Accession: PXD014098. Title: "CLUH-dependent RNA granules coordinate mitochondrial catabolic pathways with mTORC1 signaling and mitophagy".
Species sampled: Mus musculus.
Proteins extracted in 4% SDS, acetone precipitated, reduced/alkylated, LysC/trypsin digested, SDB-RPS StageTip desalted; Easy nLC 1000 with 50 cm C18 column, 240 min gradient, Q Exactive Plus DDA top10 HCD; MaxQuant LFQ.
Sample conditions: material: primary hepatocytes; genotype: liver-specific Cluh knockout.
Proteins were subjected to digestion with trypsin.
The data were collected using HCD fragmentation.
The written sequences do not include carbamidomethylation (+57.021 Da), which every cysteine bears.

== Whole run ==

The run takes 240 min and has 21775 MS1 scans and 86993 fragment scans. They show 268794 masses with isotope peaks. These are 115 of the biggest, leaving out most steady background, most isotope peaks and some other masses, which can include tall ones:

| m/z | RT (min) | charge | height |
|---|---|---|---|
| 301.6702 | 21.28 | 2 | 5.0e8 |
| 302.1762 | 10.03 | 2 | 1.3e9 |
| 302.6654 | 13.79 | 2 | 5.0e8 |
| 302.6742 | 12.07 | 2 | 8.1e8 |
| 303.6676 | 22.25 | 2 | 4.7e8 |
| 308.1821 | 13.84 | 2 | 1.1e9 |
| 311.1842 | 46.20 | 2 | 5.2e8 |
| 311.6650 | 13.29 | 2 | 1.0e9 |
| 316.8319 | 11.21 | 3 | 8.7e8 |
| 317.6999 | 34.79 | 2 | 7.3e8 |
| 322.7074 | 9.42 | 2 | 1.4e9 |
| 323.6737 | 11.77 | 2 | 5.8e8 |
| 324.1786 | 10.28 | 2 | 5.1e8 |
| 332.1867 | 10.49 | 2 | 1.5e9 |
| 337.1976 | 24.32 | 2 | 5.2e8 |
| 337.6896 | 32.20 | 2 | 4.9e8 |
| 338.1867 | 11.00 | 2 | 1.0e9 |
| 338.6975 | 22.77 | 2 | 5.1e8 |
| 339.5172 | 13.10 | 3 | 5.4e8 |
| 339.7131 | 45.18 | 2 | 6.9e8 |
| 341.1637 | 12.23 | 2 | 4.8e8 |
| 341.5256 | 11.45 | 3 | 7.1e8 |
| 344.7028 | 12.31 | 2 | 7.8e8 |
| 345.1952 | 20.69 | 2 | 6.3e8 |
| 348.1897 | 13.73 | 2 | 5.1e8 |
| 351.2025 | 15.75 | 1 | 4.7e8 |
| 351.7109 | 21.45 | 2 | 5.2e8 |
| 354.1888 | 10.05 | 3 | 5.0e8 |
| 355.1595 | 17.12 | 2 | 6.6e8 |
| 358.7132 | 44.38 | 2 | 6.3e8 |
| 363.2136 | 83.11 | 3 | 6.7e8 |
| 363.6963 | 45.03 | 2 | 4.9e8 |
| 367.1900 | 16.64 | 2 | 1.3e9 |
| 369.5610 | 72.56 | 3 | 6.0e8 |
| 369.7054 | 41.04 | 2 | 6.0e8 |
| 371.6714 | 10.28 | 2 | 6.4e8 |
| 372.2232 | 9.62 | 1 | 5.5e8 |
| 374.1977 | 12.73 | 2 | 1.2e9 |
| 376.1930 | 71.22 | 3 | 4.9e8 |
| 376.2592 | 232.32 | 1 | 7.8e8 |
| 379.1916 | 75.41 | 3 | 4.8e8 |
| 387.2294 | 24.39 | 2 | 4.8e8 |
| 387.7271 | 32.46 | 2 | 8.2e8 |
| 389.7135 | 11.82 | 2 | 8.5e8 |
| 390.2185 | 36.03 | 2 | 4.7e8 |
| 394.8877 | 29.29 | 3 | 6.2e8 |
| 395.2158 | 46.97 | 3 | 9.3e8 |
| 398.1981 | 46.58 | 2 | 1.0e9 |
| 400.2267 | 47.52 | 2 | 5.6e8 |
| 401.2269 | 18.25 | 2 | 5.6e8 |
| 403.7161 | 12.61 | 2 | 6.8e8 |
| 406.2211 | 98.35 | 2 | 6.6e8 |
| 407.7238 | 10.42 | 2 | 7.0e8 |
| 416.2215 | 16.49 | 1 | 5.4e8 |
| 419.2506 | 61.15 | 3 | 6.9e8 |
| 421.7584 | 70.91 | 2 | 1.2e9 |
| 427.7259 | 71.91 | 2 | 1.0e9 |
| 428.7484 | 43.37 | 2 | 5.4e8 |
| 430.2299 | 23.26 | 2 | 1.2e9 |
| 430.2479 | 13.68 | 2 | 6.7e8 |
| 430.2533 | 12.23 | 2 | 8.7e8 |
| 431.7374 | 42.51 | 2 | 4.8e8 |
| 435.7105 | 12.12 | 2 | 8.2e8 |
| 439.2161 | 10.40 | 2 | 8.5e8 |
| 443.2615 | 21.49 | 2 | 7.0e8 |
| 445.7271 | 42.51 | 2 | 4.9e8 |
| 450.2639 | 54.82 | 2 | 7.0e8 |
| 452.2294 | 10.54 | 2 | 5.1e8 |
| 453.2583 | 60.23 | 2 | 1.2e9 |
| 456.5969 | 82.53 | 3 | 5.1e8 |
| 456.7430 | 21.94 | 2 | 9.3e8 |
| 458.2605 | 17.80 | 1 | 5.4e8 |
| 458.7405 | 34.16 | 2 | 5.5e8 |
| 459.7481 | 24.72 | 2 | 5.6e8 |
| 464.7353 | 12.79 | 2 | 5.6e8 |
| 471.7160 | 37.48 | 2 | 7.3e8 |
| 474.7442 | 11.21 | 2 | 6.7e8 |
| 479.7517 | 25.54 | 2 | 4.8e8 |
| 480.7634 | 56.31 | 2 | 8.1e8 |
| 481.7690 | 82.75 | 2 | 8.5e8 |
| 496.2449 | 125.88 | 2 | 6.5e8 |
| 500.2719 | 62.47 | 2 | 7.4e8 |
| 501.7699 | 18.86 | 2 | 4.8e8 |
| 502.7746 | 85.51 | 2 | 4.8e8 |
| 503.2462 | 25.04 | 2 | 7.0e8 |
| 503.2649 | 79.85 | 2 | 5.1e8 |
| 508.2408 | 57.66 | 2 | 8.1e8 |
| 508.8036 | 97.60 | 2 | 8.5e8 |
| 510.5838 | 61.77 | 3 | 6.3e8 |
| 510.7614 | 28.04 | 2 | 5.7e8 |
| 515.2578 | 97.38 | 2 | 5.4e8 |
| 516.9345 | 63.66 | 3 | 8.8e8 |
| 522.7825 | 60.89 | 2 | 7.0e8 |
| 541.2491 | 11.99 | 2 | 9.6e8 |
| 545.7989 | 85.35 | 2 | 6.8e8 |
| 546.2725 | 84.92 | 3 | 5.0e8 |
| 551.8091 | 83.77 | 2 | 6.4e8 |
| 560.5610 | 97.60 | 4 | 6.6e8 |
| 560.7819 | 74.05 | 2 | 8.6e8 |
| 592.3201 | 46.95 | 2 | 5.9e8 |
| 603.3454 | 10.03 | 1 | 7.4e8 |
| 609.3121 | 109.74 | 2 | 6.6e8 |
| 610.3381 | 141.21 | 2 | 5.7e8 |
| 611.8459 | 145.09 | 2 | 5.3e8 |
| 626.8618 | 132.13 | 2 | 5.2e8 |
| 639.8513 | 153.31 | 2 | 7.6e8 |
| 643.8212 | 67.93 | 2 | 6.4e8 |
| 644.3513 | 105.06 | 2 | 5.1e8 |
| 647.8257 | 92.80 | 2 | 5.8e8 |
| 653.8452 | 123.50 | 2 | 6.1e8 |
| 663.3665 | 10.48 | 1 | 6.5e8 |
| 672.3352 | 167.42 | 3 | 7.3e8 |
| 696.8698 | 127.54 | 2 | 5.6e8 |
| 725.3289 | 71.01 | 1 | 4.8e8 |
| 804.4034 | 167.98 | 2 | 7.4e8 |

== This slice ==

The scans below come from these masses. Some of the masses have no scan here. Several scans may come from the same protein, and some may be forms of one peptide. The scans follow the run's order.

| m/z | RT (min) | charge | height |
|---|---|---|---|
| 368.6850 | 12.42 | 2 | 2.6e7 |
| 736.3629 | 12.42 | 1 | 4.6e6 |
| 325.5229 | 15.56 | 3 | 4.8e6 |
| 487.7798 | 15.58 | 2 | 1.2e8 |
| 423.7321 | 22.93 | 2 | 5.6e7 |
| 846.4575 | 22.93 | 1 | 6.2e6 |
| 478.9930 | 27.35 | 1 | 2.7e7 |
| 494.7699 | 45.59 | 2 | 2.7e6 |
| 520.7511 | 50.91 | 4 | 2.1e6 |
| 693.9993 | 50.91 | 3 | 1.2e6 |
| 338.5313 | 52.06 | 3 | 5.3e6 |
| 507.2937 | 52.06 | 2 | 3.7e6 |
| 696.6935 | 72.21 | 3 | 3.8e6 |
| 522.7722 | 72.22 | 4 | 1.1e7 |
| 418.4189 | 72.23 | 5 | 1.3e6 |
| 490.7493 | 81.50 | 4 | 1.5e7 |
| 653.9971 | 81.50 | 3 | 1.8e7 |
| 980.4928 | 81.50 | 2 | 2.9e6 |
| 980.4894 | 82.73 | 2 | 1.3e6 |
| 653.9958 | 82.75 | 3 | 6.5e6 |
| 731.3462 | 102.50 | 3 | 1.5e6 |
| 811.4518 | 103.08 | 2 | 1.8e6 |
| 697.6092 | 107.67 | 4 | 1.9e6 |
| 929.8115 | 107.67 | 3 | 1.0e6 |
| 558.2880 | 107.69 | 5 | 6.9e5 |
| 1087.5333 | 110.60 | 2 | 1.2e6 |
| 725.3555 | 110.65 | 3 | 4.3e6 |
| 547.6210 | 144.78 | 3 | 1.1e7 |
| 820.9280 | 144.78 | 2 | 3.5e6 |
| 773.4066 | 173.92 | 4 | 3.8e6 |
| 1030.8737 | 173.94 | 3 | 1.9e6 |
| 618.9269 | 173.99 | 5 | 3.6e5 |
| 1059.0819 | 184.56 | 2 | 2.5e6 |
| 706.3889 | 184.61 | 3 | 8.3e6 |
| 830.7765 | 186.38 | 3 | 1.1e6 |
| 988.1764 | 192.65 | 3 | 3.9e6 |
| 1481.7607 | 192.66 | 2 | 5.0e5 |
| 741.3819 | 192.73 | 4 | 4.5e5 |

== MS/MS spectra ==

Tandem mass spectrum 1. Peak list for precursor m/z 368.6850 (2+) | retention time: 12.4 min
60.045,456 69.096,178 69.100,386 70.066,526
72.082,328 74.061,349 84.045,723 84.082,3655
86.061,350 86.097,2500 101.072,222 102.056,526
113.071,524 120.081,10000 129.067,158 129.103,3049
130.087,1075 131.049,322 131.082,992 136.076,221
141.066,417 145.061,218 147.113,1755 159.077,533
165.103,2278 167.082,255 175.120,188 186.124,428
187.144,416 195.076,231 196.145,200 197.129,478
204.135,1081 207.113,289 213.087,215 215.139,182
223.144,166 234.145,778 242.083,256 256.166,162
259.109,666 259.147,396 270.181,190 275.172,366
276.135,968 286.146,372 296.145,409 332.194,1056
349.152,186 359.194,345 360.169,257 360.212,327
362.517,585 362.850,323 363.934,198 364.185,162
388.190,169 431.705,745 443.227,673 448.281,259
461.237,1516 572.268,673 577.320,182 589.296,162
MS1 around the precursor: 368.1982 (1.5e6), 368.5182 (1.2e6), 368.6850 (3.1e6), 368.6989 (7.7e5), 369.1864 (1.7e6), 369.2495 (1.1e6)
Possible identities:
1. FQEGAGK | 99%
Labelled peaks: y1 147.113, y2 204.135, y3 275.172, y4 332.194, y5 461.237, y6 589.296, b2 276.135, y1-H2O 129.103, y1-NH3 130.087, y2-H2O 186.124, y5-H2O 443.227, y6-NH3 572.268, y6-H2O++ 286.146, b2-NH3 259.109, parent-NH3++ 360.169, internal-GA 129.067, imm(E-H2O) 84.045, imm(K-NH3) 84.082, imm(Q) 101.072, imm(E) 102.056, imm(F) 120.081

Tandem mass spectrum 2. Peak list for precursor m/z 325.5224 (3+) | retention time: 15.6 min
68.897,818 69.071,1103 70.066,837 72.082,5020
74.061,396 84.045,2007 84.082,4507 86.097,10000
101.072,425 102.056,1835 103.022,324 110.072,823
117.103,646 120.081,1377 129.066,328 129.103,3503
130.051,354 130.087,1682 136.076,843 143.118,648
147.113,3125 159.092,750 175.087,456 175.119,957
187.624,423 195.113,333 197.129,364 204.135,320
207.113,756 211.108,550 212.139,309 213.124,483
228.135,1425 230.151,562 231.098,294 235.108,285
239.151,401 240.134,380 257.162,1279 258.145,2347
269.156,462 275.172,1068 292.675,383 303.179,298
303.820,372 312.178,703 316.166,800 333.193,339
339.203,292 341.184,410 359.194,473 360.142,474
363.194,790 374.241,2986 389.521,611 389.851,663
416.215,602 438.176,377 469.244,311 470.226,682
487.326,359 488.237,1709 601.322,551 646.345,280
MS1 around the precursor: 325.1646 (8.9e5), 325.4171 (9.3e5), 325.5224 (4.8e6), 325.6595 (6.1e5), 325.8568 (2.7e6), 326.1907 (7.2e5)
Possible identities:
1. KTEEIVQK | 99%
Labelled peaks: y1 147.113, y1++ 74.061, y2 275.172, y3 374.241, y3++ 187.624, y4 487.326, b2 230.151, b3 359.194, b4 488.237, b5 601.322, y1-H2O 129.103, y1-NH3 130.087, y2-H2O 257.162, y2-NH3 258.145, b2-H2O 212.139, b2-NH3 213.124, b3-H2O 341.184, b4-H2O 470.226, internal-VQ 228.135, internal-TE 231.098, internal-TEE 360.142, imm(V) 72.082, imm(E-H2O) 84.045, imm(K-NH3) 84.082, imm(L/I) 86.097, imm(Q) 101.072, imm(E) 102.056

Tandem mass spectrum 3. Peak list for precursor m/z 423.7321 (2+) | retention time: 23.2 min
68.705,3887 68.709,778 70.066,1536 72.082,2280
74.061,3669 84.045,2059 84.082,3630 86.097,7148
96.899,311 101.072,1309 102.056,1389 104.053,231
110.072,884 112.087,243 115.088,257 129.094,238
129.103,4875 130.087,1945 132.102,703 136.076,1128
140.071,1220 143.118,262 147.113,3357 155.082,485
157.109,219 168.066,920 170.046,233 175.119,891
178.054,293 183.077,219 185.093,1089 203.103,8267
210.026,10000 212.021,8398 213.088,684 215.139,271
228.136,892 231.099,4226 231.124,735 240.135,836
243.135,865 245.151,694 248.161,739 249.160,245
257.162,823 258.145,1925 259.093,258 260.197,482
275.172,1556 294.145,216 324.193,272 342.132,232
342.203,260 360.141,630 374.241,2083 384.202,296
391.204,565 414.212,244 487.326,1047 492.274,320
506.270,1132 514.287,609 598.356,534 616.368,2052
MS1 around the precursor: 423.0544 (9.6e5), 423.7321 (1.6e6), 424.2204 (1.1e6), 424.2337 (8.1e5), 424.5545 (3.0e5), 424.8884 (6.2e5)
Relative to scan 2, the neutral mass is about 128.10 Da lighter. Recurring here: scan 2's y1, y2, y3 and y4. Moved by the same mass: that scan's b3 to 231.099 (b2 here), b4 to 360.141 (b3 here).
Possible identities:
1. TEEIVQK | 99%
Labelled peaks: y1 147.113, y2 275.172, y3 374.241, y4 487.326, y5 616.368, b2 231.099, b3 360.141, y1-H2O 129.103, y1-NH3 130.087, y2-H2O 257.162, y2-NH3 258.145, y5-H2O 598.356, b2-H2O 213.088, b3-H2O 342.132, a1 74.061, a2 203.103, internal-EI-CO 215.139, internal-VQ 228.136, internal-EI 243.135, internal-EE 259.093, internal-EIV-H2O 324.193, internal-EIV 342.203, imm(V) 72.082, imm(E-H2O) 84.045, imm(K-NH3) 84.082, imm(L/I) 86.097, imm(Q) 101.072, imm(E) 102.056

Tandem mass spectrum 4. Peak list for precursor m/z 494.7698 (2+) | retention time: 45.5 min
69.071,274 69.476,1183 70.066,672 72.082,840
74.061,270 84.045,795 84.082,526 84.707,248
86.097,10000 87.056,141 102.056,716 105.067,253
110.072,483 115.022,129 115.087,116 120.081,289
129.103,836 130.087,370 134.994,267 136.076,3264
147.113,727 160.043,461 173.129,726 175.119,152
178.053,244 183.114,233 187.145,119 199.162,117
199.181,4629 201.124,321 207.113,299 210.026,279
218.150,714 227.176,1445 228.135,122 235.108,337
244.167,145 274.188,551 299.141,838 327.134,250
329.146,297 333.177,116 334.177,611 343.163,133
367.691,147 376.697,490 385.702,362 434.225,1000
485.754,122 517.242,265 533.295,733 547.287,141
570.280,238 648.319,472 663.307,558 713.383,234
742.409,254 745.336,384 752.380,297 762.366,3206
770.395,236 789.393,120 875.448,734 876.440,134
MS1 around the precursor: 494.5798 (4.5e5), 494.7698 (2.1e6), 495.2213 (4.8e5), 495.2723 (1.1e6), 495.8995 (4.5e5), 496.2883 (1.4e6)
Possible identities:
1. ILNDVSQ(+0.98)AK | 98%
Labelled peaks: y1 147.113, y2 218.150, y4 434.225, y5 533.295, y6 648.319, y7 762.366, y8 875.448, b2 227.176, y1-H2O 129.103, y1-NH3 130.087, y2-NH3 201.124, y7-NH3 745.336, a2 199.181, internal-LN 228.135, internal-NDV 329.146, internal-LND 343.163, imm(V) 72.082, imm(K-NH3) 84.082, imm(L/I) 86.097, imm(N) 87.056

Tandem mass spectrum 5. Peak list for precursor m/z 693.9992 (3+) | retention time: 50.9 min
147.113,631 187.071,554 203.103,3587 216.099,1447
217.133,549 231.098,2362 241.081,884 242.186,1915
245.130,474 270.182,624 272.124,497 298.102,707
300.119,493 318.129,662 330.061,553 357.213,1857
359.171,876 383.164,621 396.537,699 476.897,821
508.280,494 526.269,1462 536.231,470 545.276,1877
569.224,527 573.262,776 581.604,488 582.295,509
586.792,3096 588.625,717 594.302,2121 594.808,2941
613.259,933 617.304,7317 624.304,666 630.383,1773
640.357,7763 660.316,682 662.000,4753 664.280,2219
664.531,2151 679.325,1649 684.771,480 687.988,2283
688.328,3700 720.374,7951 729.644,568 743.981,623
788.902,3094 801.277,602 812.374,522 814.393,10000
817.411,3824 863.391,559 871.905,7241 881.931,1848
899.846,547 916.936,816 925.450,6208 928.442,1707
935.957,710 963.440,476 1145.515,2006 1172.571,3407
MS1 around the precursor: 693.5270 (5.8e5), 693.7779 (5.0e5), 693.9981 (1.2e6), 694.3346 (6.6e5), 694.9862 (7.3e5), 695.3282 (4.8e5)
Possible identities:
1. TESEGHCPTHIAVLCRGR | 90%
Labelled peaks: y11++ 640.357, y12++ 720.374, y13++ 788.902, y14++ 817.411, y15++ 881.931, y16++ 925.450, y16+++ 617.304, y17+++ 660.316, b2 231.098, b3 318.129, b7 801.277, y16-NH3++ 916.936, b3-H2O 300.119, a2 203.103, parent-NH3+++ 688.328

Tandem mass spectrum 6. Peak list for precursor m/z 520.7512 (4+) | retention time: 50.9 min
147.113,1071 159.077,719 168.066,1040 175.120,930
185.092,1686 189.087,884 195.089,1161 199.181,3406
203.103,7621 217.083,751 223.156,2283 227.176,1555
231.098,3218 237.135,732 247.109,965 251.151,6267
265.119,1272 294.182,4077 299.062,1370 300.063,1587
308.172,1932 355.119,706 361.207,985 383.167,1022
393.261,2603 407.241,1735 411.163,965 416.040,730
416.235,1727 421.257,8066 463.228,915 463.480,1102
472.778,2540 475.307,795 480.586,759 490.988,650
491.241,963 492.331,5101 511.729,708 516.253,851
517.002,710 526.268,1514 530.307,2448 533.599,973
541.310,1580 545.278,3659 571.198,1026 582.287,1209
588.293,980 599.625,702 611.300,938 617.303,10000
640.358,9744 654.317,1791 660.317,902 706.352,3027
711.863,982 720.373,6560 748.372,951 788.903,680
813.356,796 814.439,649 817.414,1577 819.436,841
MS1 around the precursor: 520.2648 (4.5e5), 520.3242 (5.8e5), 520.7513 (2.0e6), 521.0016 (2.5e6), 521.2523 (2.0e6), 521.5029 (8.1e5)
The same neutral mass as scan 5, in a different charge state and at about the same time. Recurring here: scan 5's b2, y11++, y12++, y13++, y14++, y16+++ and y17+++.
Possible identities:
1. TESEGHCPTHIAVLCRGR | 99%
Labelled peaks: y1 175.120, y7++ 416.235, y8++ 472.778, y9++ 541.310, y9+++ 361.207, y11++ 640.358, y12++ 720.373, y12+++ 480.586, y13++ 788.903, y13+++ 526.268, y14++ 817.414, y14+++ 545.278, y15+++ 588.293, y16+++ 617.303, y16++++ 463.228, y17+++ 660.317, b2 231.098, y7-NH3 814.439, y12-NH3++ 711.863, a2 203.103, parent-H2O++++ 516.253, internal-ES-CO 189.087, internal-GH 195.089, internal-ES 217.083, internal-HI-CO 223.156, internal-HI 251.151, internal-GHC 355.119, internal-SEGH 411.163, internal-HIAV 421.257, y16++++ iso1 463.480

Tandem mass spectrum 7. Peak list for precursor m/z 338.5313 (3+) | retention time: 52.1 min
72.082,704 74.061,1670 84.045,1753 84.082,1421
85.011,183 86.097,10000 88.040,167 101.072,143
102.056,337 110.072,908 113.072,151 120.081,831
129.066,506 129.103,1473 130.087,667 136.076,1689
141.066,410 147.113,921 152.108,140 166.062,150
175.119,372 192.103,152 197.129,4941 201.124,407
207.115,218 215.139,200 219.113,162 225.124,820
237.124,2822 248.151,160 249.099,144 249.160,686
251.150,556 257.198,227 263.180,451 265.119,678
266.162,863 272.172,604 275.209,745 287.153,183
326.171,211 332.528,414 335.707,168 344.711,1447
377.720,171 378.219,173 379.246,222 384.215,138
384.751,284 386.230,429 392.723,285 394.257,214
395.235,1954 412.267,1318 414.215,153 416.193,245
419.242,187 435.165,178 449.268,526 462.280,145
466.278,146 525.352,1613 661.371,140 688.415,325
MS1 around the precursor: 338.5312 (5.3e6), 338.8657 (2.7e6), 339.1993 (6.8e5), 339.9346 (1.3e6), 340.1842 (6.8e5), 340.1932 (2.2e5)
Possible identities:
1. (-17.03)-QLTYIHKK | 99%
Labelled peaks: y1 147.113, y1++ 74.061, y2 275.209, y3 412.267, y4 525.352, y4++ 263.180, y5 688.415, y5++ 344.711, y6++ 395.235, b2 225.124, b3 326.171, y1-H2O 129.103, y1-NH3 130.087, y2-H2O 257.198, y3-H2O 394.257, y6-H2O++ 386.230, b2-H2O 207.115, a1 84.045, a2 197.129, parent-H2O+++ 332.528, internal-LT 215.139, internal-TY-CO 237.124, internal-IH 251.150, internal-TY 265.119, internal-HK 266.162, internal-IHK 379.246, internal-YIH 414.215, imm(K-NH3) 84.082, imm(L/I) 86.097, imm(Q) 101.072, imm(H) 110.072, imm(Y) 136.076

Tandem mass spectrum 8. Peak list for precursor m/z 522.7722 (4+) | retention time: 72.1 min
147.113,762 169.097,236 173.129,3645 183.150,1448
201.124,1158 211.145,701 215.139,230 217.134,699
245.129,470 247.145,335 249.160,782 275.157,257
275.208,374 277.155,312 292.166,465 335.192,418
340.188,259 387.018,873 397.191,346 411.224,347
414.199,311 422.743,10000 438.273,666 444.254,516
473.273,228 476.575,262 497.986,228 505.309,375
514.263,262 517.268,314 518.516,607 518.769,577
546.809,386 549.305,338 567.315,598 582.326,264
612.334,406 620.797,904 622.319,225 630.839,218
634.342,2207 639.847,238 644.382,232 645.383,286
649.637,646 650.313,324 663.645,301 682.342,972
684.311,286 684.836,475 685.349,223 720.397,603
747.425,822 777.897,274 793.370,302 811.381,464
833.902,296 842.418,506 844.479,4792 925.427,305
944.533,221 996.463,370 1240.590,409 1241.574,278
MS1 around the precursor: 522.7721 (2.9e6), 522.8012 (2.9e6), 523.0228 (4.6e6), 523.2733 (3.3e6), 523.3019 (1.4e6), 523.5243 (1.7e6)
Possible identities:
1. KYLESVKPFANEDEYKK | 99%
Labelled peaks: y1 147.113, y2 275.208, y3 438.273, y4 567.315, y5 682.342, y6 811.381, y7 925.427, y8 996.463, y10 1240.590, y10++ 620.797, y10+++ 414.199, y11++ 684.836, y13++ 777.897, y14++ 842.418, b2 292.166, b6 720.397, b8++ 473.273, b9++ 546.809, b10++ 582.326, y4-H2O 549.305, y4-H2O++ 275.157, y6-H2O 793.370, y6-H2O++ 397.191, y14-NH3++ 833.902, b4-NH3 517.268, b11-NH3++ 630.839, parent-NH3++++ 518.516, parent-NH3++++ iso1 518.769

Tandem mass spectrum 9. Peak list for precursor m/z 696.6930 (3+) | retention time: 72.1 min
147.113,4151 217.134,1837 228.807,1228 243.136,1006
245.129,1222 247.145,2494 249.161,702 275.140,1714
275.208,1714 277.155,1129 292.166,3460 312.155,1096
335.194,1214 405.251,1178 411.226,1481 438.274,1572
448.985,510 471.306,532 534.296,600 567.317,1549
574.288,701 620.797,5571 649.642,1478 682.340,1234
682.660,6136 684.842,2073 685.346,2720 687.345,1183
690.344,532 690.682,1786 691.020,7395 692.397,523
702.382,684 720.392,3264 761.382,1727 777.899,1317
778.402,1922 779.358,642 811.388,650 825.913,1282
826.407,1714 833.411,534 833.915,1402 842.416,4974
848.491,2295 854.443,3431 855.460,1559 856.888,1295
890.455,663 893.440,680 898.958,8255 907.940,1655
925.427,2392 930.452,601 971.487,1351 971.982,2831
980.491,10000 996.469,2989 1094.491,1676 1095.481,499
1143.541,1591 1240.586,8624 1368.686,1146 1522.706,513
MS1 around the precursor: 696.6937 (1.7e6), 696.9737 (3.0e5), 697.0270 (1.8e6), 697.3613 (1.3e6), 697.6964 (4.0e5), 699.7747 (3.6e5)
The same neutral mass as scan 8, at another charge and at about the same time. The peaks in common include scan 8's y6, y7, y8, y10, y10++, y11++, y13++ and y14++.
Possible identities:
1. KYLESVKPFANEDEYKK | 99%
Labelled peaks: y1 147.113, y2 275.208, y3 438.274, y4 567.317, y5 682.340, y6 811.388, y7 925.427, y8 996.469, y9 1143.541, y10 1240.586, y10++ 620.797, y11 1368.686, y11++ 684.842, y13++ 777.899, y14++ 842.416, y15++ 898.958, y16++ 980.491, b2 292.166, b3 405.251, b4 534.296, b6 720.392, b7 848.491, b13++ 761.382, b14++ 825.913, b16++ 971.487, y14-H2O++ 833.411, y14-NH3++ 833.915, y15-NH3++ 890.455, y16-NH3++ 971.982, b2-NH3 275.140, b6-H2O 702.382, a6 692.397, parent-NH3+++ 691.020, internal-PF-CO 217.134, internal-LE 243.136, internal-PF 245.129, internal-YL-CO 249.161, internal-YL 277.155, y11++ iso1 685.346, y13++ iso1 778.402

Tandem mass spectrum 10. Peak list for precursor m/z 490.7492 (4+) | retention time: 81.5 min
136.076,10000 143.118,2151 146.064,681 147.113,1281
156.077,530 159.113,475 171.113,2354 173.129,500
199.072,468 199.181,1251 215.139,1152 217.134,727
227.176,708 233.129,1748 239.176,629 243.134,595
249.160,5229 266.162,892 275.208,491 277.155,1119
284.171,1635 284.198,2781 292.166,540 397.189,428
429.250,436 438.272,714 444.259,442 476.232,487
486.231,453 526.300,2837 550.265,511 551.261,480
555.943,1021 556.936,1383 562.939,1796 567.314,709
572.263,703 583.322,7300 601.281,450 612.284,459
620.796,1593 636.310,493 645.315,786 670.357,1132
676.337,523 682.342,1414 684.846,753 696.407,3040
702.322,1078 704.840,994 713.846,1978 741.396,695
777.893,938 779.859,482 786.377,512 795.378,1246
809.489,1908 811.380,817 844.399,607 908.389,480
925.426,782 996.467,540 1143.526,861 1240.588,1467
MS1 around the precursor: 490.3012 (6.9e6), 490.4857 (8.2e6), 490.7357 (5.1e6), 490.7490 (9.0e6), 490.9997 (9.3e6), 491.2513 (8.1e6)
Relative to scan 9, this peptide measures about 128.09 Da lighter. The peaks in common include scan 9's y6, y7, y8, y9, y10, y10++, y11++ and y13++. Moved by the same mass: scan 9's b3 to 277.155 (b2 here).
Possible identities:
1. YLESVKPFANEDEYKK | 99%
Labelled peaks: y1 147.113, y2 275.208, y3 438.272, y4 567.314, y5 682.342, y6 811.380, y7 925.426, y8 996.467, y9 1143.526, y9++ 572.263, y10 1240.588, y10++ 620.796, y11++ 684.846, y13++ 777.893, b2 277.155, y6-H2O++ 397.189, y10-NH3++ 612.284, y11-NH3++ 676.337, a2 249.160, internal-KPFA 444.259, imm(Y) 136.076
Further peaks fit a co-eluting peptide: AVLLGPPGAGK [z=2] - b2 171.113, b3 284.198, y6 526.300, y7 583.322, y8 696.407, y9 809.489

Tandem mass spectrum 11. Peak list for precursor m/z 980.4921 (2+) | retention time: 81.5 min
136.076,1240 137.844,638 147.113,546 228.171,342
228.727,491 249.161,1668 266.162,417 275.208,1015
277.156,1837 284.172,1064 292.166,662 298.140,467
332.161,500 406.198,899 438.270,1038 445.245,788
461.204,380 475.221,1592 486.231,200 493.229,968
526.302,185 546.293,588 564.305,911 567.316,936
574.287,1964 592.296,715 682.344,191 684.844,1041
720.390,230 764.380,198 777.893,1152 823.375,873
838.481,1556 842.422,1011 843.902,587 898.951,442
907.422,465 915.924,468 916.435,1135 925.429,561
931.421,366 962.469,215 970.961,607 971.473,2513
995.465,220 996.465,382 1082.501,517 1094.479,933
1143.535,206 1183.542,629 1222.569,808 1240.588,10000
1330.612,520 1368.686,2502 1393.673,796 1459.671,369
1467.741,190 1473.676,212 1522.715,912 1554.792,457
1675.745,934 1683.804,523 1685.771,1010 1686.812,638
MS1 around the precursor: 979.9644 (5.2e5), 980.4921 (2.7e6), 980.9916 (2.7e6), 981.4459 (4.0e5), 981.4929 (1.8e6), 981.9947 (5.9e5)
The same neutral mass as scan 10, at another charge and at about the same time. Shared peaks include that scan's y4, y5, y7, y8, y9, y10, y11++ and y13++.
Possible identities:
1. YLESVKPFANEDEYKK | 99%
Labelled peaks: y1 147.113, y2 275.208, y3 438.270, y4 567.316, y5 682.344, y7 925.429, y8 996.465, y9 1143.535, y10 1240.588, y11 1368.686, y11++ 684.844, y12 1467.741, y13 1554.792, y13++ 777.893, y14 1683.804, y14++ 842.422, y15++ 898.951, b2 277.156, b3 406.198, b4 493.229, b5 592.296, b6 720.390, b12 1393.673, b13 1522.715, b14 1685.771, b15++ 907.422, y10-H2O 1222.569, b4-H2O 475.221, b5-H2O 574.287, a2 249.161, a5 564.305, parent-H2O++ 971.473, internal-VK 228.171, internal-YK 292.166, imm(Y) 136.076

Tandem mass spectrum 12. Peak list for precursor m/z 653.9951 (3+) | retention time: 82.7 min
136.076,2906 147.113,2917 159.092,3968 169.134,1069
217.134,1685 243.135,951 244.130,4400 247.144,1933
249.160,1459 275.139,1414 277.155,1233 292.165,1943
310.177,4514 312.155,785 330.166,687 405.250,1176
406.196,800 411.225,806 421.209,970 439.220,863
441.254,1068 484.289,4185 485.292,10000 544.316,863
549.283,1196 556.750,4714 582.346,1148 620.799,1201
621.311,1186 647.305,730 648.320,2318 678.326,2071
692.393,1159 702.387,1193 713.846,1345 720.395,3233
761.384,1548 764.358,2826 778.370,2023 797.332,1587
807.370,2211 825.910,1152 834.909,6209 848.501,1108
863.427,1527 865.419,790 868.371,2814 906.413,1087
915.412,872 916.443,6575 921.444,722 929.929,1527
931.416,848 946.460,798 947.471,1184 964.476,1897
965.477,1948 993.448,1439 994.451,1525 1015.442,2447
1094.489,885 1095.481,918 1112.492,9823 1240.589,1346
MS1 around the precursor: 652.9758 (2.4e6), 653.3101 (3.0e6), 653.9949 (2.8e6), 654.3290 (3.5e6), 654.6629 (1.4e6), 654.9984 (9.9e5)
Relative to scan 9, this peptide measures about 128.09 Da lighter. Shared peaks include that scan's b2, b3, b6, b13++, b14++ and y1. Moved by the same mass: scan 9's y3 to 310.177 (y2 here), y4 to 439.220 (y3 here), y7 to 797.332 (y6 here), y8 to 868.371 (y7 here), y9 to 1015.442 (y8 here).
Possible identities:
1. KYLESVKPFANEDEYK | 99%
Labelled peaks: y1 147.113, y2 310.177, y3 439.220, y6 797.332, y7 868.371, y8 1015.442, y9 1112.492, y9++ 556.750, y10 1240.589, y10++ 620.799, y12++ 713.846, y13++ 778.370, y14++ 834.909, y15++ 916.443, b2 292.165, b3 405.250, b6 720.395, b13++ 761.384, b14++ 825.910, y3-H2O 421.209, y9-H2O 1094.489, b2-NH3 275.139, b6-H2O 702.387, parent-NH3+++ 648.320, internal-LE 243.135, internal-YL-CO 249.160, internal-YL 277.155, internal-YLE 406.196, imm(Y) 136.076
Further peaks fit a co-eluting peptide: VTERYDVTWEEMRDK [z=3] - b3 330.166, y4 549.283, y5 678.326, b6 764.358, y6 807.370, b7 863.427, b8 964.476, y7 993.448

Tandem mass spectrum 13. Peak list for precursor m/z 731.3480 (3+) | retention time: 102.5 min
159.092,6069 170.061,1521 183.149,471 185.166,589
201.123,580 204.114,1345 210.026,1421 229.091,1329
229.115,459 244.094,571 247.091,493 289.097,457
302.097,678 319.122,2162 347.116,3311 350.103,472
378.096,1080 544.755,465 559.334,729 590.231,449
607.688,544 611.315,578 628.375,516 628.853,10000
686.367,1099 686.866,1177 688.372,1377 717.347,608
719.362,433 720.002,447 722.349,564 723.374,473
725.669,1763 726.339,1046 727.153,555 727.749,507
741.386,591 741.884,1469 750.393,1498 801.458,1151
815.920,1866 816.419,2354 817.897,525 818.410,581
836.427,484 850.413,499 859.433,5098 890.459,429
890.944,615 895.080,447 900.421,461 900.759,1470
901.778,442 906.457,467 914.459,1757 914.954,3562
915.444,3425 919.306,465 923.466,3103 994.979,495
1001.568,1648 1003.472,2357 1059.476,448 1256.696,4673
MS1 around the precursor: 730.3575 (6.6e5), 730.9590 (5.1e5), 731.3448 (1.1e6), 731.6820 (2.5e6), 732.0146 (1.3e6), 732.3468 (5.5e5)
Possible identities:
1. WCQSMQDPSASLLERQQK | 99%
Labelled peaks: y4 559.334, y5 688.372, y6 801.458, y8 1001.568, y11 1256.696, y11++ 628.853, y12++ 686.367, y13++ 750.393, y14++ 815.920, y15++ 859.433, y16++ 923.466, y17++ 1003.472, b2 347.116, y13-H2O++ 741.386, y13-NH3++ 741.884, y15-H2O++ 850.413, y16-H2O++ 914.459, y16-NH3++ 914.954, y17-NH3++ 994.979, b7-NH3 919.306, a2 319.122, parent-NH3+++ 725.669, internal-SL 201.123, internal-QD 244.094, internal-CQ 289.097, imm(W) 159.092, y12++ iso1 686.866, y14++ iso1 816.419

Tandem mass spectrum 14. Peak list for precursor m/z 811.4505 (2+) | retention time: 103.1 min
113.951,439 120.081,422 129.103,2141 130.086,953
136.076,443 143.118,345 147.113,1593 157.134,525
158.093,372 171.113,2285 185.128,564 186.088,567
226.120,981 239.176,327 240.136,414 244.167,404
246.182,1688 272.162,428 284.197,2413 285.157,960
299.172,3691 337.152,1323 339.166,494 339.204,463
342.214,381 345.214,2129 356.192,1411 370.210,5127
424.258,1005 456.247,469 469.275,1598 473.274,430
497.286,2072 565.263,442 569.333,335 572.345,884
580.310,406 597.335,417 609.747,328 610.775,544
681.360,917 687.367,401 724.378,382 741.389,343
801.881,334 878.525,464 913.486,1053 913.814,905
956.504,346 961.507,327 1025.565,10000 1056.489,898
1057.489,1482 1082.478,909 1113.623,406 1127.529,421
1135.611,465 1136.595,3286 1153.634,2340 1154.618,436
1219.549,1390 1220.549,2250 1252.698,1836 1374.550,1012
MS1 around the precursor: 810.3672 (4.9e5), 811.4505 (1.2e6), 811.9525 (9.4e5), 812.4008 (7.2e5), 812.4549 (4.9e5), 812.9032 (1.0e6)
Possible identities:
1. ALNAVQPQLDVQPTK | 99%
Labelled peaks: y1 147.113, y3 345.214, y4 473.274, y5 572.345, y6 687.367, y9 1025.565, y10 1153.634, y11 1252.698, b2 185.128, b3 299.172, b4 370.210, b5 469.275, b6 597.335, y1-H2O 129.103, y1-NH3 130.086, y4-NH3 456.247, y10-H2O 1135.611, y10-NH3 1136.595, b6-NH3 580.310, a2 157.134, a4 342.214, internal-AV-CO 143.118, internal-NA-CO 158.093, internal-AV 171.113, internal-NA 186.088, internal-QP 226.120, internal-NAV 285.157, internal-PQL 339.204, internal-PQLDVQ 681.360

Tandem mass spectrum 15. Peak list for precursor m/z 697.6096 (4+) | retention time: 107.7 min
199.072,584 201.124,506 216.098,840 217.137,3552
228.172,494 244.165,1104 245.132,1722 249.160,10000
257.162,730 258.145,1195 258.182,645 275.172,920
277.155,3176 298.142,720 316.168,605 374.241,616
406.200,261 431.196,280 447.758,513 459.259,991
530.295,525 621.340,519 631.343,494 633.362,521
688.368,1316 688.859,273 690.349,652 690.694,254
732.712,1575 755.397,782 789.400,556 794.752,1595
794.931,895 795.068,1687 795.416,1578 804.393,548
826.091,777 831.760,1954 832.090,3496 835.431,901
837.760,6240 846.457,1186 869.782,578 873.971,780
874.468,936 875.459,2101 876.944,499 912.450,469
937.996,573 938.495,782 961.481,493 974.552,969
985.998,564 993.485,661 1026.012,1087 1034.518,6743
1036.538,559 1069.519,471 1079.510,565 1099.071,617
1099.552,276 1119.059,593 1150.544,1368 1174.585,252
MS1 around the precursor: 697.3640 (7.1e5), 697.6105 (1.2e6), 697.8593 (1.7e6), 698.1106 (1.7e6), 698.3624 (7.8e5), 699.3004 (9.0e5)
Compared with scan 11, the neutral mass is about 827.44 Da heavier. Shared peaks include scan 11's b2 and b3. Moved by the same mass: that scan's y1 to 974.552 (y8 here).
Possible identities:
1. YLESVKPFANEDEYKKTEEIVQK | 99%
Labelled peaks: y2 275.172, y3 374.241, y4++ 244.165, y7 846.457, y8 974.552, y10++ 633.362, y12++ 755.397, y14++ 876.944, y15++ 912.450, y16++ 985.998, y17++ 1034.518, y18+++ 732.712, y20+++ 794.752, y21+++ 837.760, y22+++ 875.459, b2 277.155, b3 406.200, y2-H2O 257.162, y2-NH3 258.145, y17-NH3++ 1026.012, a2 249.160, internal-VK 228.172, internal-PFA 316.168

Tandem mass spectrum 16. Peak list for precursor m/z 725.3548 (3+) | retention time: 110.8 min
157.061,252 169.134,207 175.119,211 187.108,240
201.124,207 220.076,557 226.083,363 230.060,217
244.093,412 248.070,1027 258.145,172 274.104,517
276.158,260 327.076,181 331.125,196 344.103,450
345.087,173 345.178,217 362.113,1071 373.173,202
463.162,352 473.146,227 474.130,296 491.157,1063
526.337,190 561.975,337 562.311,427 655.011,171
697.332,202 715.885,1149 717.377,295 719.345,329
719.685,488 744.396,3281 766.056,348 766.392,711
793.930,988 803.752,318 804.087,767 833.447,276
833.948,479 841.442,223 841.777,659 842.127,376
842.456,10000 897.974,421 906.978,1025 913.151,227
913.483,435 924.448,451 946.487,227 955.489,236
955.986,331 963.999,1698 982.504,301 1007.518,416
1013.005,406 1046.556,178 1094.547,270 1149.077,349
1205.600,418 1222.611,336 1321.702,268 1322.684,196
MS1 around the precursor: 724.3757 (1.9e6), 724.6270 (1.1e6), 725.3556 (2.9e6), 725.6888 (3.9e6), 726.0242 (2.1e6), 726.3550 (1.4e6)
Possible identities:
1. CSNEPVGPSIAALTSEERTR | 90%
Labelled peaks: y1 175.119, y13++ 715.885, y14++ 744.396, y15++ 793.930, y16++ 842.456, y17++ 906.978, y18++ 963.999, y19++ 1007.518, b2 248.070, b3 362.113, b4 491.157, y16-H2O++ 833.447, y16-NH3++ 833.948, y17-H2O++ 897.974, y18-NH3++ 955.489, b2-H2O 230.060, b3-H2O 344.103, b3-NH3 345.087, b4-H2O 473.146, b4-NH3 474.130, a2 220.076, a4 463.162, parent-NH3+++ 719.685, internal-SI 201.124, internal-NE-H2O 226.083, internal-NE 244.093, internal-SNE 331.125, y18-NH3++ iso1 955.986

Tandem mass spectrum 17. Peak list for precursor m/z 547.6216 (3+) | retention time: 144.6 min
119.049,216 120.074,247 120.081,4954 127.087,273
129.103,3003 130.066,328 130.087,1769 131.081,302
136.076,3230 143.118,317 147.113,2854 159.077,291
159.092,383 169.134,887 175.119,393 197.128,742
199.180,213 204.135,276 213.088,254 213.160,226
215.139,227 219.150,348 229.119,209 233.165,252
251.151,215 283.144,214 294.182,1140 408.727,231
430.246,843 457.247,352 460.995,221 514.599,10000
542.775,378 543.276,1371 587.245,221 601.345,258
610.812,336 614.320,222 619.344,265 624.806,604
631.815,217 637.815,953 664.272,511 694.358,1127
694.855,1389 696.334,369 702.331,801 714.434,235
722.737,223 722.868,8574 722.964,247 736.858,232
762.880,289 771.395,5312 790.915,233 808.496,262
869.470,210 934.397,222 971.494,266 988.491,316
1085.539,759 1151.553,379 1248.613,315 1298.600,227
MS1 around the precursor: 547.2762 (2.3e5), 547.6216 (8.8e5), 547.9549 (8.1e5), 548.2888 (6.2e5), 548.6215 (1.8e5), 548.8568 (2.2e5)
Possible identities:
1. VPGITRDSIMNYFK | 99%
Labelled peaks: y1 147.113, y2 294.182, y3 457.247, y5 702.331, y10++ 637.815, y11++ 694.358, y12++ 722.868, y13++ 771.395, y13+++ 514.599, b2 197.128, y1-H2O 129.103, y1-NH3 130.087, y13-NH3++ 762.880, a2 169.134, internal-IT 215.139, imm(F) 120.081, imm(Y) 136.076, y11++ iso1 694.855

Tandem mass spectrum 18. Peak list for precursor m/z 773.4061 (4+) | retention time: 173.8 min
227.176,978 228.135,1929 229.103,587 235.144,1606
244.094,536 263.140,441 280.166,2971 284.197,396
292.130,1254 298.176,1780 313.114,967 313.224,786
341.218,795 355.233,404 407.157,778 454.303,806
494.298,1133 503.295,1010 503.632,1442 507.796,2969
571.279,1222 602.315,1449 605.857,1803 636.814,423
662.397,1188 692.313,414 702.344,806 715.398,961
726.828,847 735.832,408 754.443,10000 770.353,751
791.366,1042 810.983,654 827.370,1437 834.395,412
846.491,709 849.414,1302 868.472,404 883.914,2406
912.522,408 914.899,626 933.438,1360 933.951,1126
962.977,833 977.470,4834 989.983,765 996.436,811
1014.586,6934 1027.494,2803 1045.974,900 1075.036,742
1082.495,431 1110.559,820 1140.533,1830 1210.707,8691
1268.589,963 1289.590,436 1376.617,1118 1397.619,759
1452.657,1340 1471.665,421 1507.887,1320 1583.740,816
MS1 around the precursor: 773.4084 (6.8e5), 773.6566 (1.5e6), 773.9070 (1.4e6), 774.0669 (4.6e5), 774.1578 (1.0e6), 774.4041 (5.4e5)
Possible identities:
1. SVEERTFQYQDSLPSLPVPALEESLKK | 90%
Labelled peaks: y7 846.491, y9 1014.586, y9++ 507.796, y11 1210.707, y11++ 605.857, y12++ 662.397, y14 1507.887, y14++ 754.443, y14+++ 503.295, y15++ 810.983, b6 702.344, b7 849.414, b8 977.470, b9 1140.533, b10 1268.589, b11++ 692.313, b12++ 735.832, b13 1583.740, y6-H2O 715.398, b12-H2O 1452.657, b12-H2O++ 726.828, internal-QD 244.094, internal-SLP-H2O 280.166, internal-QY 292.130, internal-SLP 298.176, internal-YQD 407.157, internal-PSLPV 494.298, y14+++ iso1 503.632

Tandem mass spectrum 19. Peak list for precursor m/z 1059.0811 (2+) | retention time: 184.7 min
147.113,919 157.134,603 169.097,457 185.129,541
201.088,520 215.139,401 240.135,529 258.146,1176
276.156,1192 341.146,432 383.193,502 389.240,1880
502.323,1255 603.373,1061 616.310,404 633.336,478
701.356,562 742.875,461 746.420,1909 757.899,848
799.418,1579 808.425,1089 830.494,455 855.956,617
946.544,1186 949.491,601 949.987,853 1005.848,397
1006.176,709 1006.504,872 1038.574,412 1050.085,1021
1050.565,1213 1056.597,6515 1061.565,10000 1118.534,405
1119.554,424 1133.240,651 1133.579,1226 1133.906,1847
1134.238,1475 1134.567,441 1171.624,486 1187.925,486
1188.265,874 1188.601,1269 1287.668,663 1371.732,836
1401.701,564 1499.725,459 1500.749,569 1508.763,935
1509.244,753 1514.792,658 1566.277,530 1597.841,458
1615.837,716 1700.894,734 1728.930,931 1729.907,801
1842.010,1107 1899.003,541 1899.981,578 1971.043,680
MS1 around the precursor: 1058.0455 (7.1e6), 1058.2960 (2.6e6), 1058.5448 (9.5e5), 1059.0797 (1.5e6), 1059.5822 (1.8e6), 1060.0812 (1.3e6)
Possible identities:
1. AREYLISLDPENLTLLEK | 99%
Labelled peaks: y1 147.113, y2 276.156, y3 389.240, y4 502.323, y5 603.373, y7 830.494, y9 1056.597, y10 1171.624, y12 1371.732, b5 633.336, b6 746.420, b8 946.544, b9 1061.565, b11 1287.668, b12 1401.701, b12++ 701.356, b13 1514.792, b13++ 757.899, b14 1615.837, b14++ 808.425, b15 1728.930, b16 1842.010, b17 1971.043, y2-H2O 258.146, y9-H2O 1038.574, b5-NH3 616.310, b14-H2O 1597.841, b14-H2O++ 799.418, b15-H2O++ 855.956, parent-H2O++ 1050.085, parent-NH3++ 1050.565, internal-LT 215.139, internal-PEN 341.146

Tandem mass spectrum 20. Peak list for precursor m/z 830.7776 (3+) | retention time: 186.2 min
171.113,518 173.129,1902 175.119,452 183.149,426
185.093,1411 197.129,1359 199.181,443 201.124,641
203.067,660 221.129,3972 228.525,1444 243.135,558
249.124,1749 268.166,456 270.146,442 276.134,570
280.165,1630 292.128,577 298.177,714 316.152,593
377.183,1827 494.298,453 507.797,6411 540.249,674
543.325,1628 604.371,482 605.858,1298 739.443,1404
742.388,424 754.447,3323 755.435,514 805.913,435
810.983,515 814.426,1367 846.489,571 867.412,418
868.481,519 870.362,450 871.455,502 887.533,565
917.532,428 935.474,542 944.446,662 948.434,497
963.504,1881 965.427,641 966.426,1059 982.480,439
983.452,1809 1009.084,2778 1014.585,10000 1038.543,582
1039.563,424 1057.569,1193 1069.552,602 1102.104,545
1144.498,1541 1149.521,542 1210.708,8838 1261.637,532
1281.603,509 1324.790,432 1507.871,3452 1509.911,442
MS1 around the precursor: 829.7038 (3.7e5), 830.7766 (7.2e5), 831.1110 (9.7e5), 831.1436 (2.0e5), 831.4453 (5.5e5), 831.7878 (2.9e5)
Against scan 18, the neutral mass is about 600.28 Da lighter. Shared peaks include that scan's y7, y9, y9++, y11, y11++, y14, y14++ and y15++. Moved by the same mass: that scan's b7 to 249.124 (b2 here), b8 to 377.183 (b3 here), b9 to 540.249 (b4 here), b13 to 983.452 (b8 here).
Possible identities:
1. TFQYQDSLPSLPVPALEESLKK | 90%
Labelled peaks: y5 604.371, y7 846.489, y8 917.532, y9 1014.585, y9++ 507.797, y11 1210.708, y11++ 605.858, y14 1507.871, y14++ 754.447, y15++ 810.983, y19++ 1057.569, b2 249.124, b3 377.183, b4 540.249, b7 870.362, b8 983.452, b8-H2O 965.427, b8-NH3 966.426, b10-H2O 1149.521, a2 221.129, internal-SL-CO 173.129, internal-PS 185.093, internal-PV 197.129, internal-SL 201.124, internal-DS 203.067, internal-LE 243.135, internal-VPA 268.166, internal-FQ 276.134, internal-SLP-H2O 280.165, internal-QY 292.128, internal-SLP 298.177, internal-DSL 316.152, internal-PSLPV 494.298

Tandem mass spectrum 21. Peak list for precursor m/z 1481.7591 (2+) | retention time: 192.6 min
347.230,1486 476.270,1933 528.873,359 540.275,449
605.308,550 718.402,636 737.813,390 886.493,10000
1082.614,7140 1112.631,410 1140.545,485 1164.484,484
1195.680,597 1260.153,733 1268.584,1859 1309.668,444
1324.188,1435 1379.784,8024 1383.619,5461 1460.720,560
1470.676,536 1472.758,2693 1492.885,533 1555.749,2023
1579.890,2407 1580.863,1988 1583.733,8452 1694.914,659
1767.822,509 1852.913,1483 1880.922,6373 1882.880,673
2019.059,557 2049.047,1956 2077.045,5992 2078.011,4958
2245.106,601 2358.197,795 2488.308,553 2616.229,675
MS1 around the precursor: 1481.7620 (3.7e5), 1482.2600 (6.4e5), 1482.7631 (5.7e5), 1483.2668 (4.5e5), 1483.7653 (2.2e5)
Against scan 18, the neutral mass is about 128.09 Da lighter. Shared peaks include scan 18's b9, b10 and b13. Moved by the same mass: scan 18's y7 to 718.402 (y6 here), y9 to 886.493 (y8 here), y11 to 1082.614 (y10 here), y14 to 1379.784 (y13 here).
Possible identities:
1. SVEERTFQYQDSLPSLPVPALEESLK | 99%
Labelled peaks: y3 347.230, y4 476.270, y5 605.308, y6 718.402, y8 886.493, y10 1082.614, y11 1195.680, y13 1379.784, y14 1492.885, y15 1579.890, y16 1694.914, y23++ 1324.188, b9 1140.545, b10 1268.584, b11 1383.619, b12 1470.676, b13 1583.733, b15 1767.822, b16 1880.922, b18 2077.045, b20 2245.106, b21 2358.197, a13 1555.749, a16 1852.913, a18 2049.047, parent-H2O++ 1472.758

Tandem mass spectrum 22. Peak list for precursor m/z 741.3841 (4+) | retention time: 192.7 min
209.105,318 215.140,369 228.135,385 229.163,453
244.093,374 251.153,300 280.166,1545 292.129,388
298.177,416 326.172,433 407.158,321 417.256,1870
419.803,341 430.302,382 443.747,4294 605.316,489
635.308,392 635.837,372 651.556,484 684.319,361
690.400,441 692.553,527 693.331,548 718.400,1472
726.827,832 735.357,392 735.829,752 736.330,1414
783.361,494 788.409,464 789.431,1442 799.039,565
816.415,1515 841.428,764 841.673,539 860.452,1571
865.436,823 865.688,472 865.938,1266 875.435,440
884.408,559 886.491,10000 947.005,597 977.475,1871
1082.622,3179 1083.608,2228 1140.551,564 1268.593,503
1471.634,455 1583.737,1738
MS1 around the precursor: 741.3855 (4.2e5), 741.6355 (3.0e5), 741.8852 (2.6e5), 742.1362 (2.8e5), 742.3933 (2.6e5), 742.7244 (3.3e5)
Same neutral mass as scan 21, in a different charge state and at about the same time. Shared peaks include that scan's b9, b10, b13, y5, y6, y8 and y10.
Possible identities:
1. SVEERTFQYQDSLPSLPVPALEESLK | 90%
Labelled peaks: y5 605.316, y6 718.400, y7 789.431, y8 886.491, y8++ 443.747, y10 1082.622, y13++ 690.400, b8 977.475, b9 1140.551, b10 1268.593, b12++ 735.829, b13 1583.737, b15++ 884.408, b6-H2O 684.319, b12-H2O++ 726.827, b13-H2O++ 783.361, internal-QD 244.093, internal-SLP-H2O 280.166, internal-QY 292.129, internal-SLP 298.177, internal-YQD 407.158

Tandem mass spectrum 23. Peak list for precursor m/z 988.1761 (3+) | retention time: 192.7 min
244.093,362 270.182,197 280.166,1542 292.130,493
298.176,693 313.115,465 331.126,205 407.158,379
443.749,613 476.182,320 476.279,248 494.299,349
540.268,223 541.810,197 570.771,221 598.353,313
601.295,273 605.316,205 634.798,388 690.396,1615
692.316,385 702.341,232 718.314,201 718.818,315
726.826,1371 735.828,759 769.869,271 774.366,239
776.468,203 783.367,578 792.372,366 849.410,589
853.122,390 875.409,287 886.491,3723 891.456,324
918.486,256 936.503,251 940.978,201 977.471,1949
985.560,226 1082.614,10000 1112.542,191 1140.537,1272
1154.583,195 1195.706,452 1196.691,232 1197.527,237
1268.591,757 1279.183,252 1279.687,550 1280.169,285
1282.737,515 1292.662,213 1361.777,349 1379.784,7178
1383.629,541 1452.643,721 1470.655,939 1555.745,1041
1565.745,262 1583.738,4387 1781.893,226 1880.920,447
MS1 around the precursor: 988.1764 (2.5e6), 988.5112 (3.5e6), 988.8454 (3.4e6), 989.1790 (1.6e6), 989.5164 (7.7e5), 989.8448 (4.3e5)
The same neutral mass as scan 22, at another charge and at about the same time. Recurring here: that scan's b10, b12++, b13, y5, y8, y8++, y10 and y13++.
Possible identities:
1. SVEERTFQYQDSLPSLPVPALEESLK | 99%
Labelled peaks: y5 605.316, y8 886.491, y8++ 443.749, y9 985.560, y10 1082.614, y10++ 541.810, y11 1195.706, y11++ 598.353, y12 1282.737, y13 1379.784, y13++ 690.396, b5 601.295, b6 702.341, b7 849.410, b8 977.471, b9 1140.537, b9++ 570.771, b10 1268.591, b10++ 634.798, b11 1383.629, b11++ 692.316, b12 1470.655, b12++ 735.828, b13 1583.738, b13++ 792.372, b16 1880.920, y13-H2O 1361.777, b12-H2O 1452.643, b12-H2O++ 726.826, b13-H2O++ 783.367, b15-H2O++ 875.409, a9 1112.542, a13 1555.745, internal-QD 244.093, internal-SLP-H2O 280.166, internal-QY 292.130, internal-SLP 298.176, internal-QDS-H2O 313.115, internal-QDS 331.126, internal-YQD 407.158, internal-PSLPV 494.299, internal-PALEE 540.268

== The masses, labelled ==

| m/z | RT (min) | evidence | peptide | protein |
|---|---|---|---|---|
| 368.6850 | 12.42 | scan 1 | FQEGAGK | Crot |
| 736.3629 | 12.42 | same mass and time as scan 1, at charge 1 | FQEGAGK | Crot |
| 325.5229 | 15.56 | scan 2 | KTEEIVQK | Crot |
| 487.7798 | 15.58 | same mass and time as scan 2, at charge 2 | KTEEIVQK | Crot |
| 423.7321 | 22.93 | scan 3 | TEEIVQK | Crot |
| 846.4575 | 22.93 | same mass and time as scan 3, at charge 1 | TEEIVQK | Crot |
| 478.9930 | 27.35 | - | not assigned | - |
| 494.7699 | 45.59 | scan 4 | ILNDVSQ(+0.98)AK | Crot |
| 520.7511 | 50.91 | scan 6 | TESEGHCPTHIAVLCRGR | Crot |
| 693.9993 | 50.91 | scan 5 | TESEGHCPTHIAVLCRGR | Crot |
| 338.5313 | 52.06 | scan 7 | (-17.03)-QLTYIHKK | Crot |
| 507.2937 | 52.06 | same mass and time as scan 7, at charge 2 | (-17.03)-QLTYIHKK | Crot |
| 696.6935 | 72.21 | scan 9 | KYLESVKPFANEDEYKK | Crot |
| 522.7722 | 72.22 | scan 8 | KYLESVKPFANEDEYKK | Crot |
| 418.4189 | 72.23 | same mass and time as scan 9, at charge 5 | KYLESVKPFANEDEYKK | Crot |
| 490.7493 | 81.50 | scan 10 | YLESVKPFANEDEYKK | Crot |
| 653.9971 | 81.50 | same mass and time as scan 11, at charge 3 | YLESVKPFANEDEYKK | Crot |
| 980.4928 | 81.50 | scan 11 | YLESVKPFANEDEYKK | Crot |
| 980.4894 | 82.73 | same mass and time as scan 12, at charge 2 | KYLESVKPFANEDEYK | Crot |
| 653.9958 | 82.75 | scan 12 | KYLESVKPFANEDEYK | Crot |
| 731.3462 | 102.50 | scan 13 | WCQSMQDPSASLLERQQK | Crot |
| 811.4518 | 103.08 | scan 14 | ALNAVQPQLDVQPTK | Lipt1 |
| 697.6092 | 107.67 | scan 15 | YLESVKPFANEDEYKKTEEIVQK | Crot |
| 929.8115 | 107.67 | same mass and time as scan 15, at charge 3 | YLESVKPFANEDEYKKTEEIVQK | Crot |
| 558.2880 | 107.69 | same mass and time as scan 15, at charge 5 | YLESVKPFANEDEYKKTEEIVQK | Crot |
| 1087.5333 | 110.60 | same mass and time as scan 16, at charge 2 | CSNEPVGPSIAALTSEERTR | Crot |
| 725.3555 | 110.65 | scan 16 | CSNEPVGPSIAALTSEERTR | Crot |
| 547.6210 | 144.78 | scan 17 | VPGITRDSIMNYFK | Crot |
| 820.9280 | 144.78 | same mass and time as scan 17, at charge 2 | VPGITRDSIMNYFK | Crot |
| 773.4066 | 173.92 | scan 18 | SVEERTFQYQDSLPSLPVPALEESLKK | Crot |
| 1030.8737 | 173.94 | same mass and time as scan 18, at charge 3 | SVEERTFQYQDSLPSLPVPALEESLKK | Crot |
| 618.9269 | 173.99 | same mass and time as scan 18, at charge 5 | SVEERTFQYQDSLPSLPVPALEESLKK | Crot |
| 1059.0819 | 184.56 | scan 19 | AREYLISLDPENLTLLEK | Crot |
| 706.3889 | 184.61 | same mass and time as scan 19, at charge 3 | AREYLISLDPENLTLLEK | Crot |
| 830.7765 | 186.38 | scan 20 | TFQYQDSLPSLPVPALEESLKK | Crot |
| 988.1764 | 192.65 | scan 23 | SVEERTFQYQDSLPSLPVPALEESLK | Crot |
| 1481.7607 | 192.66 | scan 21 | SVEERTFQYQDSLPSLPVPALEESLK | Crot |
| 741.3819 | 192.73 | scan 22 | SVEERTFQYQDSLPSLPVPALEESLK | Crot |

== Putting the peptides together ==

- Scans 1, 2, 3, 4, 5, 6, 7, 8, 9, 10, 11, 12, 13, 15, 16, 17, 18, 19, 20, 21, 22 and 23: 17 peptides of Peroxisomal carnitine O-octanoyltransferase (Crot, Q9DC50). These scans cover residues 8-64, 168-199, 220-247, 251-268, 376-384 and 465-482 of its 612 residues.